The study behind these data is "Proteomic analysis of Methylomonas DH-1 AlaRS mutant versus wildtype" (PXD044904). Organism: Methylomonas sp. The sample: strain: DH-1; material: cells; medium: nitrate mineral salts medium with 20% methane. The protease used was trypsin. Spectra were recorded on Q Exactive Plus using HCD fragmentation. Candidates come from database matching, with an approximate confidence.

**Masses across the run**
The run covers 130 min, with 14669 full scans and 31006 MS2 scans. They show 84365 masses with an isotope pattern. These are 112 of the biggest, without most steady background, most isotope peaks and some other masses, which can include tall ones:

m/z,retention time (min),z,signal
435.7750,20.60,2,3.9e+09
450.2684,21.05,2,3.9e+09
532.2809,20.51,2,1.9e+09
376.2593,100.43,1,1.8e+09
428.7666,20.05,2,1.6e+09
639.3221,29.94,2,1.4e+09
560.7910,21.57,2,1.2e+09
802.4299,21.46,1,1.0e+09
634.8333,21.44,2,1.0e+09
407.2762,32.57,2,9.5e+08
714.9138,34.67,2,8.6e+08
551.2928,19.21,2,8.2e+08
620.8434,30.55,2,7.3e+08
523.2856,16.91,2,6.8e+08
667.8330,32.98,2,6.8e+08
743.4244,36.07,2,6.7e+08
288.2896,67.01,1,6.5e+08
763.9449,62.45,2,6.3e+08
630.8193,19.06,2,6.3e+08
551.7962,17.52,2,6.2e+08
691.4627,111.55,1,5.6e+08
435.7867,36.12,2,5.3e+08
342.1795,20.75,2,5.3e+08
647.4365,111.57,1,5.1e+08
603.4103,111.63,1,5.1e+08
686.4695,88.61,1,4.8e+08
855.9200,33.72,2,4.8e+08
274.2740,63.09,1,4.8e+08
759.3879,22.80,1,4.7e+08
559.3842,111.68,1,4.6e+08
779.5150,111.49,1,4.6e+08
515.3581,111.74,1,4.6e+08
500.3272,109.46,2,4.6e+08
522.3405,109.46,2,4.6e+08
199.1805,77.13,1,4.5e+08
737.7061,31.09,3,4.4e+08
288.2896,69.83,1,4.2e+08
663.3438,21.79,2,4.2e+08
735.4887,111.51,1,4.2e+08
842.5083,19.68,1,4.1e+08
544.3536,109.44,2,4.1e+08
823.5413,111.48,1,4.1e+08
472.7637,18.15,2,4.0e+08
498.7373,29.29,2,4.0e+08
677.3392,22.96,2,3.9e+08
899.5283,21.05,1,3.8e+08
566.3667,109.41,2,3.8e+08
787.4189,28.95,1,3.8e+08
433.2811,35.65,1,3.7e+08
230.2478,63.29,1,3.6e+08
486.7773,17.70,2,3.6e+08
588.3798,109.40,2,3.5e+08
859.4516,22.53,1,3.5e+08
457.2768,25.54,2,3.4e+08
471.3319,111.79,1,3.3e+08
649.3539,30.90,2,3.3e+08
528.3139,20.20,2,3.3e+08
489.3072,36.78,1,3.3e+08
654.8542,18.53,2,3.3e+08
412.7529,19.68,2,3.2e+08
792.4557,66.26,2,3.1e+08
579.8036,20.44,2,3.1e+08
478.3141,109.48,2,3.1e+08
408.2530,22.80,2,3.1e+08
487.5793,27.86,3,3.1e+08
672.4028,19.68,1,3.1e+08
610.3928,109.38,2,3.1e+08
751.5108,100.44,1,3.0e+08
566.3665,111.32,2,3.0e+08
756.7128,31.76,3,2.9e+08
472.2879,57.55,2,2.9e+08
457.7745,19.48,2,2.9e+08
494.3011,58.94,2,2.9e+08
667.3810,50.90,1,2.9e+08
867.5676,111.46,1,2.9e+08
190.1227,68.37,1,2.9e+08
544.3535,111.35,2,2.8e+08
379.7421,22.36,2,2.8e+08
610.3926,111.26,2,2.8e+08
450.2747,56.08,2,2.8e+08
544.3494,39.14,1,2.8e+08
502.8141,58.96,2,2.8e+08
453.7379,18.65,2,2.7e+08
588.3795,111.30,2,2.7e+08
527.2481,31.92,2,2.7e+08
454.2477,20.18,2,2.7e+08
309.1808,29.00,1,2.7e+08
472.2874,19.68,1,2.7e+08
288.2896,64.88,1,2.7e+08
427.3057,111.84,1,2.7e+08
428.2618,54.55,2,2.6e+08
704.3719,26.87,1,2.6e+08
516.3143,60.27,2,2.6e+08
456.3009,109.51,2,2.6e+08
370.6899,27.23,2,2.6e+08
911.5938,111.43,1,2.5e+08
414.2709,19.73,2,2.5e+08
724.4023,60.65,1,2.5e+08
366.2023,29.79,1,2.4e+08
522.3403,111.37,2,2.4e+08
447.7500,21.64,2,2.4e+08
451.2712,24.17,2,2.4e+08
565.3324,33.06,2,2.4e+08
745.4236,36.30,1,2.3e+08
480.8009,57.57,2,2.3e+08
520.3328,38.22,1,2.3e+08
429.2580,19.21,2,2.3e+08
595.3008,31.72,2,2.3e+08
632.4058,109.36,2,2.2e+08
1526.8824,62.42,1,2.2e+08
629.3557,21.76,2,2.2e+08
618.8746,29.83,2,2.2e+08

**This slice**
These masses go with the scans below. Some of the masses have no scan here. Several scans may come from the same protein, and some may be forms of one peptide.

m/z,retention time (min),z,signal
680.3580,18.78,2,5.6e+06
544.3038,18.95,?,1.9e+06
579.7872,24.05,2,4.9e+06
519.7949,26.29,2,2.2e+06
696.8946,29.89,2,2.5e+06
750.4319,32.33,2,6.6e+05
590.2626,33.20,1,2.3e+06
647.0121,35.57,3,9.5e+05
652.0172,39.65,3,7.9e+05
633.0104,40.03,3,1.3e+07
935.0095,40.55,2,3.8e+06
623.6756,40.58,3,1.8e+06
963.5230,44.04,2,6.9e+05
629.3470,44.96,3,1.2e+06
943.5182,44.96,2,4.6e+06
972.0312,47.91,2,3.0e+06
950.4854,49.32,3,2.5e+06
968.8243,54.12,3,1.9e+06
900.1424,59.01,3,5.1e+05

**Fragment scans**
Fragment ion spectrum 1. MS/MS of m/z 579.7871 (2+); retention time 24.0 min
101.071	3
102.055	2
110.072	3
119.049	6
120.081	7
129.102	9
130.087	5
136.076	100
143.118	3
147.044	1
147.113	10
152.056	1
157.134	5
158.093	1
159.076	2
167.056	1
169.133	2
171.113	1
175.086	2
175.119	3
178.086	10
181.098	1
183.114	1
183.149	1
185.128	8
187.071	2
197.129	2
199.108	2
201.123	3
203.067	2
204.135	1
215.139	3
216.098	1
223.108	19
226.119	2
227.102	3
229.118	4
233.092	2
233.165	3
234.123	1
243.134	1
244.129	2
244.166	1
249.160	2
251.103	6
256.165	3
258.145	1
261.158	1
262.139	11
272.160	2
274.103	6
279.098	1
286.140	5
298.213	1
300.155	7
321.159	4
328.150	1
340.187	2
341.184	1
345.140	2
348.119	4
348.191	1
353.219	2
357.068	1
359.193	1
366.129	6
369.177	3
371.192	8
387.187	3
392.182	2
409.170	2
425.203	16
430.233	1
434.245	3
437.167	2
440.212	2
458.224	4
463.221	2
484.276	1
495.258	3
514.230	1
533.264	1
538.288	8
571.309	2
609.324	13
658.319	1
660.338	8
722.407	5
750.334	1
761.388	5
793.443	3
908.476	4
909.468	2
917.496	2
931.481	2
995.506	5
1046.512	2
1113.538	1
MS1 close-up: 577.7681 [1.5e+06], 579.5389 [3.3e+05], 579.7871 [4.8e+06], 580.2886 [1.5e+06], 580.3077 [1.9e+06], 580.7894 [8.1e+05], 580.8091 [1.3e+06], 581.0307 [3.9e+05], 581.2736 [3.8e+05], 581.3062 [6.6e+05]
Best candidate: YSDAIALYDK
Certainty: 0.99
Not ruled out: -
From: PEP-CTERM system TPR-repeat protein PrsT (A1356_02575, A0AA91I375, Methylomonas koyamae)
Interpreted peaks: 129.102 (y1-H2O) | 130.087 (y1-NH3) | 136.076 (Y immonium) | 147.113 (y1) | 157.134 (int. AI-CO) | 159.076 (int. DA-CO) | 185.128 (int. AI) | 187.071 (int. DA) | 203.067 (int. SD) | 223.108 (a2) | 233.092 (b2-H2O) | 244.129 (y2-H2O) | 251.103 (b2) | 256.165 (int. AIA) | 262.139 (y2) | 274.103 (int. SDA) | 279.098 (int. YD) | 298.213 (int. IAL) | 300.155 (int. DAI) | 348.119 (b3-H2O) | 348.191 (int. ALY) | 366.129 (b3) | 371.192 (int. DAIA) | 387.187 (int. SDAI) | 392.182 (int. LYD) | 409.170 (a4) | 425.203 (y3) | 437.167 (b4) | 463.221 (int. ALYD) | 538.288 (y4) | 609.324 (y5) | 722.407 (y6) | 793.443 (y7) | 908.476 (y8) | 995.506 (y9)

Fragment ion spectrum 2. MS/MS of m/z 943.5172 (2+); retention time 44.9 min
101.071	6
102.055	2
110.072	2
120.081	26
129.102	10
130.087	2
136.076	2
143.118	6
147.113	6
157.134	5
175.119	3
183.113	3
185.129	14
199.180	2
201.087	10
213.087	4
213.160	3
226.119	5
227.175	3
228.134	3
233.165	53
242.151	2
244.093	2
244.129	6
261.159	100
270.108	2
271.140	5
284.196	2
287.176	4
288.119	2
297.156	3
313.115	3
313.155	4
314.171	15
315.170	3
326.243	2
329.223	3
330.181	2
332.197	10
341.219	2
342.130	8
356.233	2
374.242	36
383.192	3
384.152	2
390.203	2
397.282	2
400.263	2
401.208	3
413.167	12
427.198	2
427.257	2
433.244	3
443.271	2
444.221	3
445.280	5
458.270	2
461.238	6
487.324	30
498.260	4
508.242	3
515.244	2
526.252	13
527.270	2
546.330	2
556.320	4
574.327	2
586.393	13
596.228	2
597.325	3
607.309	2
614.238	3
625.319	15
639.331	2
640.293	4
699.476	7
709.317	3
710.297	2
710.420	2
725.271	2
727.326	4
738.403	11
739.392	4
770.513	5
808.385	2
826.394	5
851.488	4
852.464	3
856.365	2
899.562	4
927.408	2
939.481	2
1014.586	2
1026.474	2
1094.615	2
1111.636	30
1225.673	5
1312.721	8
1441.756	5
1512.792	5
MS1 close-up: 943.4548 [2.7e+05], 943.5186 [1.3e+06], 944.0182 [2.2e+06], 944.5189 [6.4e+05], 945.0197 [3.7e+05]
Best candidate: LFLAESNPDEALVLLNK
Certainty: 0.99
Not ruled out: -
From: PEP-CTERM system TPR-repeat protein PrsT (A1356_02575, A0AA91I375, Methylomonas koyamae)
Interpreted peaks: 102.055 (E immonium) | 120.081 (F immonium) | 129.102 (y1-H2O) | 130.087 (y1-NH3) | 147.113 (y1) | 157.134 (int. LA-CO) | 185.129 (int. LA) | 199.180 (int. LL-CO) | 201.087 (int. AE) | 213.087 (int. PD) | 213.160 (int. LV) | 227.175 (int. LL) | 228.134 (int. LN) | 233.165 (a2) | 244.129 (y2-NH3) | 261.159 (b2) | 270.108 (int. AES-H2O) | 284.196 (int. ALV) | 288.119 (int. AES) | 314.171 (int. LAE) | 326.243 (int. LVL) | 332.197 (int. FLA) | 341.219 (int. LLN) | 342.130 (int. PDE) | 356.233 (b3-H2O) | 374.242 (b3) | 397.282 (int. ALVL) | 413.167 (int. PDEA) | 445.280 (b4) | 461.238 (int. FLAE) | 487.324 (y4) | 526.252 (int. PDEAL) | 546.330 (a5) | 556.320 (y10²⁺) | 574.327 (b5) | 586.393 (y5) | 625.319 (int. PDEALV) | 699.476 (y6) | 770.513 (y7) | 899.562 (y8) | 1014.586 (y9) | 1094.615 (y10-NH3) | 1111.636 (y10) | 1225.673 (y11) | 1312.721 (y12) | 1441.756 (y13) | 1512.792 (b14)

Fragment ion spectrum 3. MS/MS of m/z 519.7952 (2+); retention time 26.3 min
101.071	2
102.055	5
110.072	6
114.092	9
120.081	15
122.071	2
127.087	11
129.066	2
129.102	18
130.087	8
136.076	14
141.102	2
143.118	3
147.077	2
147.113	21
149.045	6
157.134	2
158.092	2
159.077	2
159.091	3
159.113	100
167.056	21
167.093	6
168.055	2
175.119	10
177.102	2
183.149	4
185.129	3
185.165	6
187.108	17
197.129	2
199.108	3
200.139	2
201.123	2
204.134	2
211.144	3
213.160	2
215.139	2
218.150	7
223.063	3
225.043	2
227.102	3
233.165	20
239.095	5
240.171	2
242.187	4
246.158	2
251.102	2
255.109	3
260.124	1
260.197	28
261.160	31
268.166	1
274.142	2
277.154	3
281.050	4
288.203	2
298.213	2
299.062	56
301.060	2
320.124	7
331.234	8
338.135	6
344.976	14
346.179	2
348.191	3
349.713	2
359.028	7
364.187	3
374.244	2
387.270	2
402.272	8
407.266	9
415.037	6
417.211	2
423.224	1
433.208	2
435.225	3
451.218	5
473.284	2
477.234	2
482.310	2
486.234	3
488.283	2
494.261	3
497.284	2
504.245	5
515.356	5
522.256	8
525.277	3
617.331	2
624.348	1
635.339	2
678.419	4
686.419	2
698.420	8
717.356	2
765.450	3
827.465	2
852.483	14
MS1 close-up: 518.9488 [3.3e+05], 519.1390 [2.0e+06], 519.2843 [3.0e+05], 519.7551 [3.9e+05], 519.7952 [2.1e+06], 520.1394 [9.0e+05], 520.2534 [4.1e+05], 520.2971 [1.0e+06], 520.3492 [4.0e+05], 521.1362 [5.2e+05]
Best candidate: SVSSYLALAK
Certainty: 0.99
Not ruled out: -
From: PEP-CTERM system TPR-repeat protein PrsT (A1356_02575, A0AA91I375, Methylomonas koyamae)
Interpreted peaks: 129.102 (y1-H2O) | 130.087 (y1-NH3) | 136.076 (Y immonium) | 147.113 (y1) | 159.113 (a2) | 187.108 (b2) | 200.139 (y2-H2O) | 201.123 (y2-NH3) | 218.150 (y2) | 274.142 (b3) | 298.213 (int. LAL) | 320.124 (int. SSY-H2O) | 331.234 (y3) | 338.135 (int. SSY) | 346.179 (int. SYL-H2O) | 348.191 (int. YLA) | 364.187 (int. SYL) | 402.272 (y4) | 435.225 (int. SYLA) | 451.218 (int. SSYL) | 515.356 (y5) | 678.419 (y6) | 765.450 (y7) | 852.483 (y8)

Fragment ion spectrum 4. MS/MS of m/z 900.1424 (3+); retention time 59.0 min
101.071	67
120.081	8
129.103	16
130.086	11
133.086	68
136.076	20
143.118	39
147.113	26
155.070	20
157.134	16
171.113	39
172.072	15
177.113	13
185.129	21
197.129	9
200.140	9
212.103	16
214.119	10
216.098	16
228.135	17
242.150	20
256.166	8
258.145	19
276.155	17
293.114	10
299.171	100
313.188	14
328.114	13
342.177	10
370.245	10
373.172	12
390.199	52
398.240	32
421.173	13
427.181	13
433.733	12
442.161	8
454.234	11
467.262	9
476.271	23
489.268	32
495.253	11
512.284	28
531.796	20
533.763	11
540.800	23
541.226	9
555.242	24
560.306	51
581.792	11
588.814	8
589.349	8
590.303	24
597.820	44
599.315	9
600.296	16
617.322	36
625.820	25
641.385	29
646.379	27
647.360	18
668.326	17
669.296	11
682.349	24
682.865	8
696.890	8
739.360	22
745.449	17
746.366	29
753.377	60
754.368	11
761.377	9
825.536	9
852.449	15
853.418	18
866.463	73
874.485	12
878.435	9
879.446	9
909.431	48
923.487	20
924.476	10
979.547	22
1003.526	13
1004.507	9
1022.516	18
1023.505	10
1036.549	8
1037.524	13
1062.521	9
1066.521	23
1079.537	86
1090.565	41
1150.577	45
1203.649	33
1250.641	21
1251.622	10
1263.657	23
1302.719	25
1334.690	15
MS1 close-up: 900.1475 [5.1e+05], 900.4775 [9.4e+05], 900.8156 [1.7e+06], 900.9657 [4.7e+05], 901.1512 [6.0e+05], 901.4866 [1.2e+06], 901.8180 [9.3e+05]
Best candidate: GLQVNPDDVQLALALAGLYEQVNEK selected as M+1
Certainty: 0.99
Not ruled out: -
From: PEP-CTERM system TPR-repeat protein PrsT (A1356_02575, A0AA91I375, Methylomonas koyamae)
Interpreted peaks: 101.071 (Q immonium) | 129.103 (y1-H2O) | 130.086 (y1-NH3) | 136.076 (Y immonium) | 143.118 (a2) | 147.113 (y1) | 171.113 (b2) | 242.150 (int. LAG) | 256.166 (int. ALA) | 258.145 (y2-H2O) | 276.155 (y2) | 299.171 (b3) | 313.188 (int. QLA) | 328.114 (int. PDD) | 342.177 (int. QVN) | 370.245 (a4) | 373.172 (y3-NH3) | 390.199 (y3) | 398.240 (b4) | 421.173 (int. YEQ) | 427.181 (int. PDDV) | 489.268 (y4) | 495.253 (b5-NH3) | 512.284 (b5) | 555.242 (int. PDDVQ) | 599.315 (y5-H2O) | 600.296 (y5-NH3) | 617.322 (y5) | 668.326 (int. PDDVQL) | 746.366 (y6) | 909.431 (y7) | 1004.507 (y8-H2O) | 1022.516 (y8) | 1066.521 (b10) | 1079.537 (y9) | 1150.577 (y10) | 1250.641 (b12) | 1263.657 (y11) | 1334.690 (y12)

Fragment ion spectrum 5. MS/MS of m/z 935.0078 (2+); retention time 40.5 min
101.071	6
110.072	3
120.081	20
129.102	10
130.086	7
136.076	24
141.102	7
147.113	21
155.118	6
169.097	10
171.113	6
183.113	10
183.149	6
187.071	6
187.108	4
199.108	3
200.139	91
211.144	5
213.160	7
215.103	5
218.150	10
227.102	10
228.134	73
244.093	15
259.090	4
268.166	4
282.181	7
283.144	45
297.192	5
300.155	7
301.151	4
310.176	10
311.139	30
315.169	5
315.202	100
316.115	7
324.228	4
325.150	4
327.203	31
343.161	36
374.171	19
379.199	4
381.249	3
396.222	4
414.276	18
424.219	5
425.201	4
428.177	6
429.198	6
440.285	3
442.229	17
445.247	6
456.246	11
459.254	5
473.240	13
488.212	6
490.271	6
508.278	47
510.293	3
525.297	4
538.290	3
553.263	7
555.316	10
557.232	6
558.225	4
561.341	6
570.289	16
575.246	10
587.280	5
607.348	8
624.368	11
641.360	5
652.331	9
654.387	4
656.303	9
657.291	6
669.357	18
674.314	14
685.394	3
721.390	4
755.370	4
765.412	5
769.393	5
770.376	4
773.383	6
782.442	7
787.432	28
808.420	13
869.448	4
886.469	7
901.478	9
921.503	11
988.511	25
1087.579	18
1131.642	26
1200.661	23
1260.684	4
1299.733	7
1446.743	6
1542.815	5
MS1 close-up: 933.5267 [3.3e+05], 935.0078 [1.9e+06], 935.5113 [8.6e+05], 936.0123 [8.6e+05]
Best candidate: NIVDQVLVSNPEFVPAK
Certainty: 0.99
Not ruled out: -
From: PEP-CTERM system TPR-repeat protein PrsT (A1356_02575, A0AA91I375, Methylomonas koyamae)
Interpreted peaks: 101.071 (Q immonium) | 120.081 (F immonium) | 129.102 (y1-H2O) | 130.086 (y1-NH3) | 141.102 (int. PA-CO) | 147.113 (y1) | 169.097 (int. PA) | 187.108 (int. VS) | 199.108 (int. PE-CO) | 200.139 (a2) | 213.160 (int. IV) | 215.103 (int. VD) | 218.150 (y2) | 227.102 (int. PE) | 228.134 (b2) | 244.093 (int. DQ) | 268.166 (int. VPA) | 297.192 (y3-H2O) | 301.151 (int. VSN) | 310.176 (b3-NH3) | 315.202 (y3) | 327.203 (b3) | 343.161 (int. VDQ) | 374.171 (int. PEF) | 424.219 (b4-H2O) | 425.201 (b4-NH3) | 428.177 (int. SNPE) | 440.285 (int. QVLV) | 442.229 (b4) | 456.246 (int. IVDQ) | 473.240 (int. PEFV) | 488.212 (int. NPEF) | 553.263 (b5-NH3) | 561.341 (y5) | 570.289 (b5) | 641.360 (y12-H2O²⁺) | 652.331 (b6-NH3) | 669.357 (b6) | 765.412 (b7-NH3) | 782.442 (b7) | 787.432 (y7) | 901.478 (y8) | 988.511 (y9) | 1087.579 (y10) | 1200.661 (y11) | 1299.733 (y12) | 1542.815 (y14)

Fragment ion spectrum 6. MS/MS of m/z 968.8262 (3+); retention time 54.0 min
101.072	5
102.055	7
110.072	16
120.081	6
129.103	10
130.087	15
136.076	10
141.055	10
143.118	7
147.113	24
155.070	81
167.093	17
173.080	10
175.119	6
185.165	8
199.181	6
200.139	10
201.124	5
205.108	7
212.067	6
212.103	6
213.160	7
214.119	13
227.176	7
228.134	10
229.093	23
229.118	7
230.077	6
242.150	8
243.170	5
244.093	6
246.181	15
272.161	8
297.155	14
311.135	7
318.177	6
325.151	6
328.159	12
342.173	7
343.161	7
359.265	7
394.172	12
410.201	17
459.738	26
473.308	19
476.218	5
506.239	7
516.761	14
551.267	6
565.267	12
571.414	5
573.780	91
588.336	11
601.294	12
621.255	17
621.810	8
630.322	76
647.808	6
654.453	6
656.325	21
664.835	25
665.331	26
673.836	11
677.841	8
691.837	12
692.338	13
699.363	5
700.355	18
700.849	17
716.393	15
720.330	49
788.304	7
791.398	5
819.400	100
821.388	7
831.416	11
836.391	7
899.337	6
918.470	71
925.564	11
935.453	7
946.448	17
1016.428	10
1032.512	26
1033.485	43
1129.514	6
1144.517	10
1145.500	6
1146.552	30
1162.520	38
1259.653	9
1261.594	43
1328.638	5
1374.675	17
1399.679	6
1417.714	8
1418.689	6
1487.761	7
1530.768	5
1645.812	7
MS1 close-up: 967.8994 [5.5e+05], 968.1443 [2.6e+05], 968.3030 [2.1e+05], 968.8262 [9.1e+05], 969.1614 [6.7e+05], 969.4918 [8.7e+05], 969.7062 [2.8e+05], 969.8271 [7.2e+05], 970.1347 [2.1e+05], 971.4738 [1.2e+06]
Best candidate: H[Carbamidomethyl]PDVDVVVNNLSALLVESDDQDNLVK
Certainty: 0.45
Not ruled out: HPD[Carbamidomethyl]VDVVVNNLSALLVESDDQDNLVK (prob. 0.10); [Carbamidomethyl]-HPDVDVVVNNLSALLVESDDQDNLVK (prob. 0.10); another sequence or form (prob. 0.35)
Localization is not certain.
From: PEP-CTERM system TPR-repeat protein PrsT (A1356_02575, A0AA91I375, Methylomonas koyamae), if the peptide is right
Interpreted peaks, taking the likeliest candidate: 101.072 (Q immonium) | 102.055 (E immonium) | 110.072 (H immonium) | 129.103 (y1-H2O) | 130.087 (y1-NH3) | 147.113 (y1) | 167.093 (a1) | 185.165 (int. LV-CO) | 199.181 (int. LL-CO) | 200.139 (int. NL-CO) | 201.124 (int. LS) | 213.160 (int. LV) | 214.119 (int. VN) | 227.176 (int. LL) | 228.134 (int. NL) | 229.093 (int. NN) | 229.118 (int. VE) | 230.077 (int. DN) | 244.093 (int. DQ) | 246.181 (y2) | 272.161 (int. LSA) | 311.135 (b5²⁺) | 328.159 (int. VNN) | 343.161 (int. DNL) | 359.265 (y3) | 410.201 (b7²⁺) | 459.738 (b8²⁺) | 473.308 (y4) | 506.239 (b4) | 516.761 (b9²⁺) | 565.267 (b10-NH3²⁺) | 573.780 (b10²⁺) | 588.336 (y5) | 621.255 (b5) | 621.810 (b11-NH3²⁺) | 630.322 (b11²⁺) | 664.835 (b12-H2O²⁺) | 665.331 (b12-NH3²⁺) | 673.836 (b12²⁺) | 692.338 (a6) | 699.363 (y6-NH3) | 700.355 (b13-H2O²⁺) | 700.849 (b13-NH3²⁺) | 716.393 (y6) | 720.330 (b6) | 819.400 (b7) | 831.416 (y7) | 918.470 (b8) | 946.448 (y8) | 1032.512 (b9) | 1033.485 (y9) | 1129.514 (b10-NH3) | 1144.517 (y10-H2O) | 1145.500 (y10-NH3) | 1146.552 (b10) | 1162.520 (y10) | 1259.653 (b11) | 1261.594 (y11) | 1374.675 (y12) | 1417.714 (b13) | 1487.761 (y13) | 1645.812 (y15)

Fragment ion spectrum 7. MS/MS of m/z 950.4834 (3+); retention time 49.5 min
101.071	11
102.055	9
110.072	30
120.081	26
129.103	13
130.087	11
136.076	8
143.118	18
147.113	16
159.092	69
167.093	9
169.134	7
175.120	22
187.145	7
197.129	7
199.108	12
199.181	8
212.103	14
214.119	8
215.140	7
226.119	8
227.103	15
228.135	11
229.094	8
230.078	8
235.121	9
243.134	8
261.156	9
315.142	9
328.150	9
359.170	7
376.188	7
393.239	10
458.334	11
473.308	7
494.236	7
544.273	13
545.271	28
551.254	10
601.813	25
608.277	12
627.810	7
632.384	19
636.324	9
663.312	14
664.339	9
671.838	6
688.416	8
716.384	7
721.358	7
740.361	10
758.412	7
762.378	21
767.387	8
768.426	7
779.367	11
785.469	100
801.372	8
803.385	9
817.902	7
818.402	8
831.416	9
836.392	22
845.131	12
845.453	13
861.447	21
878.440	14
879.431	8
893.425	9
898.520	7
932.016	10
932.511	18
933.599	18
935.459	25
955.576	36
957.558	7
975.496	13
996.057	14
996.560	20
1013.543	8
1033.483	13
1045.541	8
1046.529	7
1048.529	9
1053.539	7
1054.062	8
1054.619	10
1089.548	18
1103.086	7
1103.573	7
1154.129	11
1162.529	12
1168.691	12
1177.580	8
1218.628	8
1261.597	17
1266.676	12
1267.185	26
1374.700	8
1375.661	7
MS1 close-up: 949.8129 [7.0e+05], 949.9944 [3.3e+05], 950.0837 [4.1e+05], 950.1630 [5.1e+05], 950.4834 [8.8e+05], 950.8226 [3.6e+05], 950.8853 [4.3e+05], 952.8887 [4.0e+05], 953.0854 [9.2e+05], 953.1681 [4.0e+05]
Best candidate: HPDVDVVVNNLSALLVESDDQDNLVK selected as M+2
Certainty: 0.99
Not ruled out: -
From: PEP-CTERM system TPR-repeat protein PrsT (A1356_02575, A0AA91I375, Methylomonas koyamae)
Interpreted peaks: 101.071 (Q immonium) | 102.055 (E immonium) | 110.072 (H immonium) | 129.103 (y1-H2O) | 130.087 (y1-NH3) | 147.113 (y1) | 235.121 (b2) | 473.308 (y4) | 545.271 (b10²⁺) | 601.813 (b11²⁺) | 636.324 (b12-H2O²⁺) | 663.312 (b6) | 671.838 (b13-H2O²⁺) | 716.384 (y6) | 762.378 (b7) | 831.416 (y7) | 861.447 (b8) | 975.496 (b9) | 1033.483 (y9) | 1089.548 (b10) | 1162.529 (y10) | 1261.597 (y11) | 1374.700 (y12)

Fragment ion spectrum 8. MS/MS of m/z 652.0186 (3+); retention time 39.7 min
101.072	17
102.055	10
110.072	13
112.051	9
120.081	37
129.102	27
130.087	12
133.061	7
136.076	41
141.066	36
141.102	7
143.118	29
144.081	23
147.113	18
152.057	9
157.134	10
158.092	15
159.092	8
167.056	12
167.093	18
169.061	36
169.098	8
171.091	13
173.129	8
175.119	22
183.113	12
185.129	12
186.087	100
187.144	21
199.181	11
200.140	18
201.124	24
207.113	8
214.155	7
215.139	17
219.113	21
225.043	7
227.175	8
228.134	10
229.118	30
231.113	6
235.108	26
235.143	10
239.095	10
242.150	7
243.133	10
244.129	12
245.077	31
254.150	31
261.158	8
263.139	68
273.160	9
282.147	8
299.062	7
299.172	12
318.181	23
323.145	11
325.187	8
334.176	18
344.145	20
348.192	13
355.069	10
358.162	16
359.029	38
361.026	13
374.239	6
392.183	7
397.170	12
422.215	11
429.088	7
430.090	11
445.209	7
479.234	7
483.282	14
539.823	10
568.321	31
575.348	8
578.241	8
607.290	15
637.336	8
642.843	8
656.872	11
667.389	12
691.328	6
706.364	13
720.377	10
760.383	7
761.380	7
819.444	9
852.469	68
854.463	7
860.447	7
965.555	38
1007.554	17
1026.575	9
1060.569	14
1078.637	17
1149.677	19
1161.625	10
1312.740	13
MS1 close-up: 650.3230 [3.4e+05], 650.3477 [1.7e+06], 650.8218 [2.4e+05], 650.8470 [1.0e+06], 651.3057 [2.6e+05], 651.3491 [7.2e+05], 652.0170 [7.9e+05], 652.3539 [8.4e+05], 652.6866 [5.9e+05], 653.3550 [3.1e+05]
Best candidate: ANLDEVYALLGQVH[Carbamidomethyl]QVK
Certainty: 0.90
Not ruled out: -
From: PEP-CTERM system TPR-repeat protein PrsT (A1356_02575, A0AA91I375, Methylomonas koyamae)
Interpreted peaks: 101.072 (Q immonium) | 102.055 (E immonium) | 110.072 (H immonium) | 129.102 (y1-H2O) | 130.087 (y1-NH3) | 136.076 (Y immonium) | 147.113 (y1) | 158.092 (a2) | 169.061 (b2-NH3) | 186.087 (b2) | 282.147 (b3-NH3) | 299.172 (b3) | 334.176 (int. VYA) | 344.145 (int. DEV) | 348.192 (int. YAL) | 358.162 (int. LDE) | 374.239 (y3) | 392.183 (int. EVY) | 397.170 (b4-NH3) | 422.215 (int. QVH[Carbamidomethyl]) | 479.234 (int. GQVH[Carbamidomethyl]) | 483.282 (y8²⁺) | 539.823 (y9²⁺) | 568.321 (y4) | 656.872 (y11²⁺) | 667.389 (y5) | 819.444 (y14-H2O²⁺) | 852.469 (y7) | 965.555 (y8) | 1078.637 (y9) | 1149.677 (y10) | 1312.740 (y11)

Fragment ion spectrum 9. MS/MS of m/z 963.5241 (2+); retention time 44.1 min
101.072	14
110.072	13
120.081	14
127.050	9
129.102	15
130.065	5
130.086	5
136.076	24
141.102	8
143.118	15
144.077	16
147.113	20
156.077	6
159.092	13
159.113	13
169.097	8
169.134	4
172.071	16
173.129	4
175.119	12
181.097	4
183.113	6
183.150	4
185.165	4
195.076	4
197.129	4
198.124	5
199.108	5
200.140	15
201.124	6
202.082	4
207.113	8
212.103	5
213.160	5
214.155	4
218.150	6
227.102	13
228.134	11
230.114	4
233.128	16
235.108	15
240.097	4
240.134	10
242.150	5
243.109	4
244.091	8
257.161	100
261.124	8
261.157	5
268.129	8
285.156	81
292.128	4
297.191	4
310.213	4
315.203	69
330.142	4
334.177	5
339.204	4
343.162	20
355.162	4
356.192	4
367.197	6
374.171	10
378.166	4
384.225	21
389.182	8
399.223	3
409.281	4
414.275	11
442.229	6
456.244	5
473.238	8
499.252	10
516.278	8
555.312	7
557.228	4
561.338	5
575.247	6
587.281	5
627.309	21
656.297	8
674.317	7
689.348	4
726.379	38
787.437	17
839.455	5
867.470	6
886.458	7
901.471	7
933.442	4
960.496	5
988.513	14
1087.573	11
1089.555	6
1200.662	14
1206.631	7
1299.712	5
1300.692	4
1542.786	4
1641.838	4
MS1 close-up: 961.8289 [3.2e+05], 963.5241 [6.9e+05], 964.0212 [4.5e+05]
Against scan 5, this peptide measures about 57.03 Da heavier. Shared peaks include scan 5's y2, y3, y5, y7, y8, y9, y10 and y11. Moved by the same mass: scan 5's b3 to 384.225, b4 to 499.252, b5 to 627.309, b6 to 726.379.
Best candidate: [Carbamidomethyl]-NIVDQVLVSNPEFVPAK
Certainty: 0.90
Not ruled out: -
From: PEP-CTERM system TPR-repeat protein PrsT (A1356_02575, A0AA91I375, Methylomonas koyamae)
Interpreted peaks: 101.072 (Q immonium) | 120.081 (F immonium) | 129.102 (y1-H2O) | 130.086 (y1-NH3) | 141.102 (int. PA-CO) | 144.077 (a1) | 147.113 (y1) | 169.097 (int. PA) | 169.134 (int. VP-CO) | 172.071 (b1) | 185.165 (int. IV-CO) | 197.129 (int. VP) | 199.108 (int. PE-CO) | 200.140 (y2-H2O) | 201.124 (y2-NH3) | 202.082 (int. SN) | 212.103 (int. NP) | 213.160 (int. IV) | 218.150 (y2) | 227.102 (int. PE) | 228.134 (int. QV) | 244.091 (int. DQ) | 257.161 (a2) | 268.129 (b2-NH3) | 285.156 (b2) | 297.191 (y3-H2O) | 315.203 (y3) | 343.162 (int. VDQ) | 367.197 (b3-NH3) | 374.171 (int. PEF) | 384.225 (b3) | 414.275 (y4) | 442.229 (int. VDQV) | 456.244 (int. IVDQ) | 473.238 (int. PEFV) | 499.252 (b4) | 561.338 (y5) | 627.309 (b5) | 726.379 (b6) | 787.437 (y7) | 839.455 (b7) | 901.471 (y8) | 988.513 (y9) | 1087.573 (y10) | 1200.662 (y11)

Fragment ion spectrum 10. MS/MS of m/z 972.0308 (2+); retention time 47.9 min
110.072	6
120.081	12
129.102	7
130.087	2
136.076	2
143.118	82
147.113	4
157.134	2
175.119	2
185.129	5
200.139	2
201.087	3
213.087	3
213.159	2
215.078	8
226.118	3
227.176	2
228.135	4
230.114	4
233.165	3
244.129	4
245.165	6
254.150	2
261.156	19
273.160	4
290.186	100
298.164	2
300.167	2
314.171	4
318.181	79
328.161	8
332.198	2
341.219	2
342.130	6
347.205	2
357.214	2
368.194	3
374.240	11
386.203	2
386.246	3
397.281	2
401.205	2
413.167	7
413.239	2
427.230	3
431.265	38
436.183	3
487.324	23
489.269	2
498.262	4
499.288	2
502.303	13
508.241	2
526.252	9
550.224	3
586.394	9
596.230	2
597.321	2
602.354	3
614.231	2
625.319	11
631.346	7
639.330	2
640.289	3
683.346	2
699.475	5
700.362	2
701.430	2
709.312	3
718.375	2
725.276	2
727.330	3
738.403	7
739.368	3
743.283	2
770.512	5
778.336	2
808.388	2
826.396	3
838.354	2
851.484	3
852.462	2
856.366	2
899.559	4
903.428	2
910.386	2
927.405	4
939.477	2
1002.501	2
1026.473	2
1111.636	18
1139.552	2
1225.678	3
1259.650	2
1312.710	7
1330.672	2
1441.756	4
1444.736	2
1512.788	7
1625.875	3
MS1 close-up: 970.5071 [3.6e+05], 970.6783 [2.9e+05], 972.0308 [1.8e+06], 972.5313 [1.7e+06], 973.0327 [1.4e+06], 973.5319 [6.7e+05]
Relative to scan 2, this peptide measures about 57.03 Da heavier. Shared peaks include that scan's y5, y6, y7, y8, y10, y11, y12 and y13. Shifted by that mass: that scan's b2 to 318.181, b3 to 431.265, b4 to 502.303, b5 to 631.346.
Best candidate: [Carbamidomethyl]-LFLAESNPDEALVLLNK
Certainty: 0.75
Not ruled out: another sequence or form (prob. 0.25)
From: PEP-CTERM system TPR-repeat protein PrsT (A1356_02575, A0AA91I375, Methylomonas koyamae), if the peptide is right
Interpreted peaks: 120.081 (F immonium) | 129.102 (y1-H2O) | 130.087 (y1-NH3) | 143.118 (a1) | 147.113 (y1) | 157.134 (int. LA-CO) | 185.129 (int. LA) | 200.139 (int. LN-CO) | 201.087 (int. AE) | 213.087 (int. PD) | 213.159 (int. LV) | 227.176 (int. LL) | 228.135 (int. LN) | 244.129 (y2-NH3) | 261.156 (y2) | 290.186 (a2) | 300.167 (b2-H2O) | 314.171 (int. LAE) | 318.181 (b2) | 332.198 (int. FLA) | 341.219 (int. LLN) | 342.130 (int. PDE) | 357.214 (y3-NH3) | 374.240 (y3) | 397.281 (int. ALVL) | 401.205 (int. LAES) | 413.167 (int. PDEA) | 413.239 (int. EALV) | 431.265 (b3) | 487.324 (y4) | 502.303 (b4) | 526.252 (int. PDEAL) | 586.394 (y5) | 625.319 (int. PDEALV) | 631.346 (b5) | 699.475 (y6) | 700.362 (b6-H2O) | 718.375 (b6) | 770.512 (y7) | 899.559 (y8) | 1111.636 (y10) | 1225.678 (y11) | 1312.710 (y12) | 1441.756 (y13) | 1512.788 (y14) | 1625.875 (y15)

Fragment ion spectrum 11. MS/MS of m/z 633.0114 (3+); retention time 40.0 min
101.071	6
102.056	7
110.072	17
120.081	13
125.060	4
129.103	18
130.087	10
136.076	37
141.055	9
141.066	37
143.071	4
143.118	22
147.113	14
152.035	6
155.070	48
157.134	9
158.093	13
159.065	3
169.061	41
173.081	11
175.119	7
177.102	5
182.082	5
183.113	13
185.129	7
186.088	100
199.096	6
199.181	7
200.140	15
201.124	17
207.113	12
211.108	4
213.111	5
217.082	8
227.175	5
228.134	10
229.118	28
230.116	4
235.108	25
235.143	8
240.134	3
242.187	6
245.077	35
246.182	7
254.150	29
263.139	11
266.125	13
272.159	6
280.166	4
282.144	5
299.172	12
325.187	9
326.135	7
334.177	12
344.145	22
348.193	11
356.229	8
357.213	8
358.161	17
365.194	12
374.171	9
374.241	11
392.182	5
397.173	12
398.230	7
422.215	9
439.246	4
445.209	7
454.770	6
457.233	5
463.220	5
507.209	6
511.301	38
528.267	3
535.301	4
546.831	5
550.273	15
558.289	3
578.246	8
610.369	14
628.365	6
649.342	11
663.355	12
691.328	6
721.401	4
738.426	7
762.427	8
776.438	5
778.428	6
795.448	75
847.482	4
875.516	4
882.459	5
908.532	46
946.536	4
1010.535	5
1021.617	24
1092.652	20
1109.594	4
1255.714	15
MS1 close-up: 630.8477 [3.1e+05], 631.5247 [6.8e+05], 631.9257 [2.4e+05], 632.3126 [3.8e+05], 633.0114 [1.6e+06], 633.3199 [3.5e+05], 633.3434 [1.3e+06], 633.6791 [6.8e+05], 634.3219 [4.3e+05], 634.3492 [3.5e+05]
Against scan 8, this peptide measures about 57.02 Da lighter. Shared peaks include that scan's b2, b3, y1 and y3. Shifted by that mass, divided by the ion's charge: scan 8's y4 to 511.301, y5 to 610.369, y7 to 795.448, y8 to 908.532, y8²⁺ to 454.770.
Best candidate: ANLDEVYALLGQVHQVK
Certainty: 0.99
Not ruled out: -
From: PEP-CTERM system TPR-repeat protein PrsT (A1356_02575, A0AA91I375, Methylomonas koyamae)
Interpreted peaks: 101.071 (Q immonium) | 102.056 (E immonium) | 110.072 (H immonium) | 129.103 (y1-H2O) | 130.087 (y1-NH3) | 136.076 (Y immonium) | 147.113 (y1) | 157.134 (int. AL-CO) | 158.093 (a2) | 169.061 (b2-NH3) | 185.129 (int. AL) | 186.088 (b2) | 199.181 (int. LL-CO) | 200.140 (int. NL-CO) | 201.124 (int. LD-CO) | 207.113 (int. YA-CO) | 217.082 (int. DE-CO) | 227.175 (int. LL) | 228.134 (int. NL) | 229.118 (int. LD) | 235.108 (int. YA) | 235.143 (int. VY-CO) | 245.077 (int. DE) | 246.182 (y2) | 263.139 (int. VY) | 266.125 (int. HQ) | 282.144 (b3-NH3) | 299.172 (b3) | 326.135 (int. DEV-H2O) | 334.177 (int. VYA) | 344.145 (int. DEV) | 348.193 (int. YAL) | 356.229 (y3-H2O) | 357.213 (y3-NH3) | 358.161 (int. LDE) | 365.194 (int. QVH) | 374.171 (int. EVY-H2O) | 374.241 (y3) | 392.182 (int. EVY) | 397.173 (b4-NH3) | 398.230 (y7²⁺) | 422.215 (int. GQVH) | 454.770 (y8²⁺) | 457.233 (int. LDEV) | 463.220 (int. EVYA) | 507.209 (int. DEVY) | 511.301 (y4) | 546.831 (y10²⁺) | 610.369 (y5) | 628.365 (y11²⁺) | 721.401 (y6-NH3) | 738.426 (y6) | 778.428 (y7-NH3) | 795.448 (y7) | 908.532 (y8) | 1021.617 (y9) | 1092.652 (y10) | 1255.714 (y11)

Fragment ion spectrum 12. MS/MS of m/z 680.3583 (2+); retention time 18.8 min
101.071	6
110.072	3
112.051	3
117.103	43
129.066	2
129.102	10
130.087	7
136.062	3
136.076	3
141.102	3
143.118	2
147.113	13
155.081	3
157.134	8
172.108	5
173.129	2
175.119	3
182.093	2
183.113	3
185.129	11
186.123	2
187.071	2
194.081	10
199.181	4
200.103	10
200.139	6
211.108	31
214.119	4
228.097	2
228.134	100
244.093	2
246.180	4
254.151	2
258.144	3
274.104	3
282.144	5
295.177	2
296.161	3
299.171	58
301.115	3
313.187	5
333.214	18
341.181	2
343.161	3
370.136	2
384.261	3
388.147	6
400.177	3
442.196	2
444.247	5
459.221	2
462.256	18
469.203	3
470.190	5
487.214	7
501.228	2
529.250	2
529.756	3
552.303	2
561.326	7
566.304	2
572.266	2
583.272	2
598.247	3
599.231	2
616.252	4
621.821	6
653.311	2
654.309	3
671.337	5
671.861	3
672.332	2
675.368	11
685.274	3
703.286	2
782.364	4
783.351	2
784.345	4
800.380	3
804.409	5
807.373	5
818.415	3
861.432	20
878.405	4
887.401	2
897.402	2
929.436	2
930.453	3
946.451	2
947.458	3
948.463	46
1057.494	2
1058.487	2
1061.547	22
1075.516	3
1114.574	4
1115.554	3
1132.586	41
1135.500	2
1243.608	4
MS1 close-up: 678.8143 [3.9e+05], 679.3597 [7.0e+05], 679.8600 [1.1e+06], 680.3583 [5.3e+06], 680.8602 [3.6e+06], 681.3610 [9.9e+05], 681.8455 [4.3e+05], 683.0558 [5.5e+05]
Best candidate: VQALSGENVESVK
Certainty: 0.99
Not ruled out: -
From: PEP-CTERM system TPR-repeat protein PrsT (A1356_02575, A0AA91I375, Methylomonas koyamae)
Interpreted peaks: 101.071 (Q immonium) | 129.102 (y1-H2O) | 130.087 (y1-NH3) | 147.113 (y1) | 157.134 (int. AL-CO) | 172.108 (int. QA-CO) | 185.129 (int. AL) | 186.123 (int. NV-CO) | 187.071 (int. GE) | 200.103 (int. QA) | 200.139 (a2) | 211.108 (b2-NH3) | 214.119 (int. NV) | 228.134 (b2) | 244.093 (int. EN) | 246.180 (y2) | 258.144 (int. LSG) | 274.104 (int. SGE) | 282.144 (b3-NH3) | 299.171 (b3) | 301.115 (int. GEN) | 313.187 (int. QAL) | 333.214 (y3) | 343.161 (int. ENV) | 388.147 (int. SGEN) | 444.247 (y4-H2O) | 462.256 (y4) | 561.326 (y5) | 621.821 (y12-H2O²⁺) | 675.368 (y6) | 782.364 (b8-NH3) | 804.409 (y7) | 861.432 (y8) | 930.453 (y9-H2O) | 948.463 (y9) | 1061.547 (y10) | 1114.574 (y11-H2O) | 1115.554 (y11-NH3) | 1132.586 (y11) | 1243.608 (y12-NH3)

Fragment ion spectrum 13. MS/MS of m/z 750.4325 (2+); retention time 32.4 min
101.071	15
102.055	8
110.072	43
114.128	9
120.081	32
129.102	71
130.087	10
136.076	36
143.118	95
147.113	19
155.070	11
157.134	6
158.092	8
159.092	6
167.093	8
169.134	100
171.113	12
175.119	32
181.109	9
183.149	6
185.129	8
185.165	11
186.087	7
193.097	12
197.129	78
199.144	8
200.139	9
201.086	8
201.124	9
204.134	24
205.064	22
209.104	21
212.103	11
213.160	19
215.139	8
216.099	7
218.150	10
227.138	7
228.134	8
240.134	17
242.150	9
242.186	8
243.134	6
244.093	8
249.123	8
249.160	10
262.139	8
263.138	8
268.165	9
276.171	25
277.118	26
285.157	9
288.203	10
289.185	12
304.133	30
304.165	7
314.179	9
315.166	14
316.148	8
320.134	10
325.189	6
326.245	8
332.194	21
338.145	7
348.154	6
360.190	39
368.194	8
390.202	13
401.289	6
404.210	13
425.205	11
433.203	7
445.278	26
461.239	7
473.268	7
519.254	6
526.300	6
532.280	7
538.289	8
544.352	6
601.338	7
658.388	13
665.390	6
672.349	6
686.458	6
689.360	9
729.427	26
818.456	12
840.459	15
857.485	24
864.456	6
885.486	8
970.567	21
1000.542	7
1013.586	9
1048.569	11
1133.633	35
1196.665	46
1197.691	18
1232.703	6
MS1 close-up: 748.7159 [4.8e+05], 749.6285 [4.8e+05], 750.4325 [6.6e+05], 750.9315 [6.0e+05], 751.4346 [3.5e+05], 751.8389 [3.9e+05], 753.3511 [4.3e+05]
Best candidate: AVPVYLQANVLQGK
Certainty: 0.99
Not ruled out: -
From: PEP-CTERM system TPR-repeat protein PrsT (A1356_02575, A0AA91I375, Methylomonas koyamae)
Interpreted peaks: 101.071 (Q immonium) | 129.102 (y1-H2O) | 130.087 (y1-NH3) | 136.076 (Y immonium) | 143.118 (a2) | 147.113 (y1) | 171.113 (b2) | 204.134 (y2) | 268.165 (b3) | 285.157 (int. ANV) | 315.166 (y3-NH3) | 332.194 (y3) | 360.190 (int. PVY) | 445.278 (y4) | 601.338 (int. PVYLQ) | 658.388 (y6) | 729.427 (y7) | 840.459 (y8-NH3) | 857.485 (y8) | 970.567 (y9) | 1133.633 (y10) | 1232.703 (y11)

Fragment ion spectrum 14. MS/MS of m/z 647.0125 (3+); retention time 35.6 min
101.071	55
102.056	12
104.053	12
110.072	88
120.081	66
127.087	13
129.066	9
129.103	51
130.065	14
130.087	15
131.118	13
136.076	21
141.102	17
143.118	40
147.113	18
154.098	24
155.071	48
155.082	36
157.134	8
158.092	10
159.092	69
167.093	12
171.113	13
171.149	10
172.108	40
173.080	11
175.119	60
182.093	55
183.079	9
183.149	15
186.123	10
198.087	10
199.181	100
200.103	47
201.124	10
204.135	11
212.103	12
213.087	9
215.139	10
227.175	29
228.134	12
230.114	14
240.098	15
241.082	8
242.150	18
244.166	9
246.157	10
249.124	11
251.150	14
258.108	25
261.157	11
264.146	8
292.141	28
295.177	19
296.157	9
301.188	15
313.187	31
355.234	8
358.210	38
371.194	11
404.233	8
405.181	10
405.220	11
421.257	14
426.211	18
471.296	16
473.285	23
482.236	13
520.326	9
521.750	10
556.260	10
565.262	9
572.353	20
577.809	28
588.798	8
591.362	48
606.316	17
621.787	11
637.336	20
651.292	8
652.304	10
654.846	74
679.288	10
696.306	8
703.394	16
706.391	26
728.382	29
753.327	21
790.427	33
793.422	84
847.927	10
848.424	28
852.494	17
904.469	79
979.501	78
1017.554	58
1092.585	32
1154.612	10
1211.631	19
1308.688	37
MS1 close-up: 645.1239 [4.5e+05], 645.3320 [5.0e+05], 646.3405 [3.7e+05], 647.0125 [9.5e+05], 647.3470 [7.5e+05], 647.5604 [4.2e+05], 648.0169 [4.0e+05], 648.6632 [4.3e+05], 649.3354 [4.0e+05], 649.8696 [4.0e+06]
Best candidate: ILQEFPGHLNSMVNLAR
Certainty: 0.99
Not ruled out: -
From: PEP-CTERM system TPR-repeat protein PrsT (A1356_02575, A0AA91I375, Methylomonas koyamae)
Interpreted peaks: 101.071 (Q immonium) | 102.056 (E immonium) | 104.053 (M immonium) | 110.072 (H immonium) | 120.081 (F immonium) | 158.092 (y1-NH3) | 175.119 (y1) | 199.181 (a2) | 227.175 (b2) | 246.157 (y2) | 292.141 (int. PGH) | 355.234 (b3) | 371.194 (int. LQE) | 473.285 (y4) | 572.353 (y5) | 577.809 (y10²⁺) | 606.316 (y11²⁺) | 654.846 (y12²⁺) | 703.394 (y6) | 728.382 (y13²⁺) | 790.427 (y7) | 847.927 (y15-H2O²⁺) | 848.424 (y15-NH3²⁺) | 904.469 (y8) | 1017.554 (y9) | 1154.612 (y10) | 1211.631 (y11) | 1308.688 (y12)

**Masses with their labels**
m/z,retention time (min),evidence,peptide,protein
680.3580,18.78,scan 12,VQALSGENVESVK,PEP-CTERM system TPR-repeat protein PrsT (A0AA91I375)
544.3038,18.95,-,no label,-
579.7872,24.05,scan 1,YSDAIALYDK,PEP-CTERM system TPR-repeat protein PrsT (A0AA91I375)
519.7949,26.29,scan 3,SVSSYLALAK,PEP-CTERM system TPR-repeat protein PrsT (A0AA91I375)
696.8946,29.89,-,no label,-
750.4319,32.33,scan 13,AVPVYLQANVLQGK,PEP-CTERM system TPR-repeat protein PrsT (A0AA91I375)
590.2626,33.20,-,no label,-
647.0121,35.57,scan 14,ILQEFPGHLNSMVNLAR,PEP-CTERM system TPR-repeat protein PrsT (A0AA91I375)
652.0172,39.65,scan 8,ANLDEVYALLGQVH[Carbamidomethyl]QVK,PEP-CTERM system TPR-repeat protein PrsT (A0AA91I375)
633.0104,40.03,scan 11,ANLDEVYALLGQVHQVK,PEP-CTERM system TPR-repeat protein PrsT (A0AA91I375)
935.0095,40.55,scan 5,NIVDQVLVSNPEFVPAK,PEP-CTERM system TPR-repeat protein PrsT (A0AA91I375)
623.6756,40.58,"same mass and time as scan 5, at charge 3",NIVDQVLVSNPEFVPAK,PEP-CTERM system TPR-repeat protein PrsT (A0AA91I375)
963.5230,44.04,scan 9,[Carbamidomethyl]-NIVDQVLVSNPEFVPAK,PEP-CTERM system TPR-repeat protein PrsT (A0AA91I375)
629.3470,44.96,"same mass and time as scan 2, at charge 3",LFLAESNPDEALVLLNK,PEP-CTERM system TPR-repeat protein PrsT (A0AA91I375)
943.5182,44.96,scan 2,LFLAESNPDEALVLLNK,PEP-CTERM system TPR-repeat protein PrsT (A0AA91I375)
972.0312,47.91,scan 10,[Carbamidomethyl]-LFLAESNPDEALVLLNK (uncertain),"PEP-CTERM system TPR-repeat protein PrsT (A0AA91I375), if the peptide is right"
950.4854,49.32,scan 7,HPDVDVVVNNLSALLVESDDQDNLVK selected as M+2,PEP-CTERM system TPR-repeat protein PrsT (A0AA91I375)
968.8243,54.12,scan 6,H[Carbamidomethyl]PDVDVVVNNLSALLVESDDQDNLVK (only a guess),"PEP-CTERM system TPR-repeat protein PrsT (A0AA91I375), if the peptide is right"
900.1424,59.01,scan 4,GLQVNPDDVQLALALAGLYEQVNEK selected as M+1,PEP-CTERM system TPR-repeat protein PrsT (A0AA91I375)

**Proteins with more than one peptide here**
- Scans 1, 2, 3, 4, 5, 7, 8, 9, 11, 12, 13 and 14: 10 peptides of PEP-CTERM system TPR-repeat protein PrsT (A1356_02575, A0AA91I375, Methylomonas koyamae). These scans cover residues 352-368, 374-390, 396-412, 501-514, 517-543, 602-624, 630-654 and 668-693 of its 797 residues. Scans 6 and 10 may belong here too.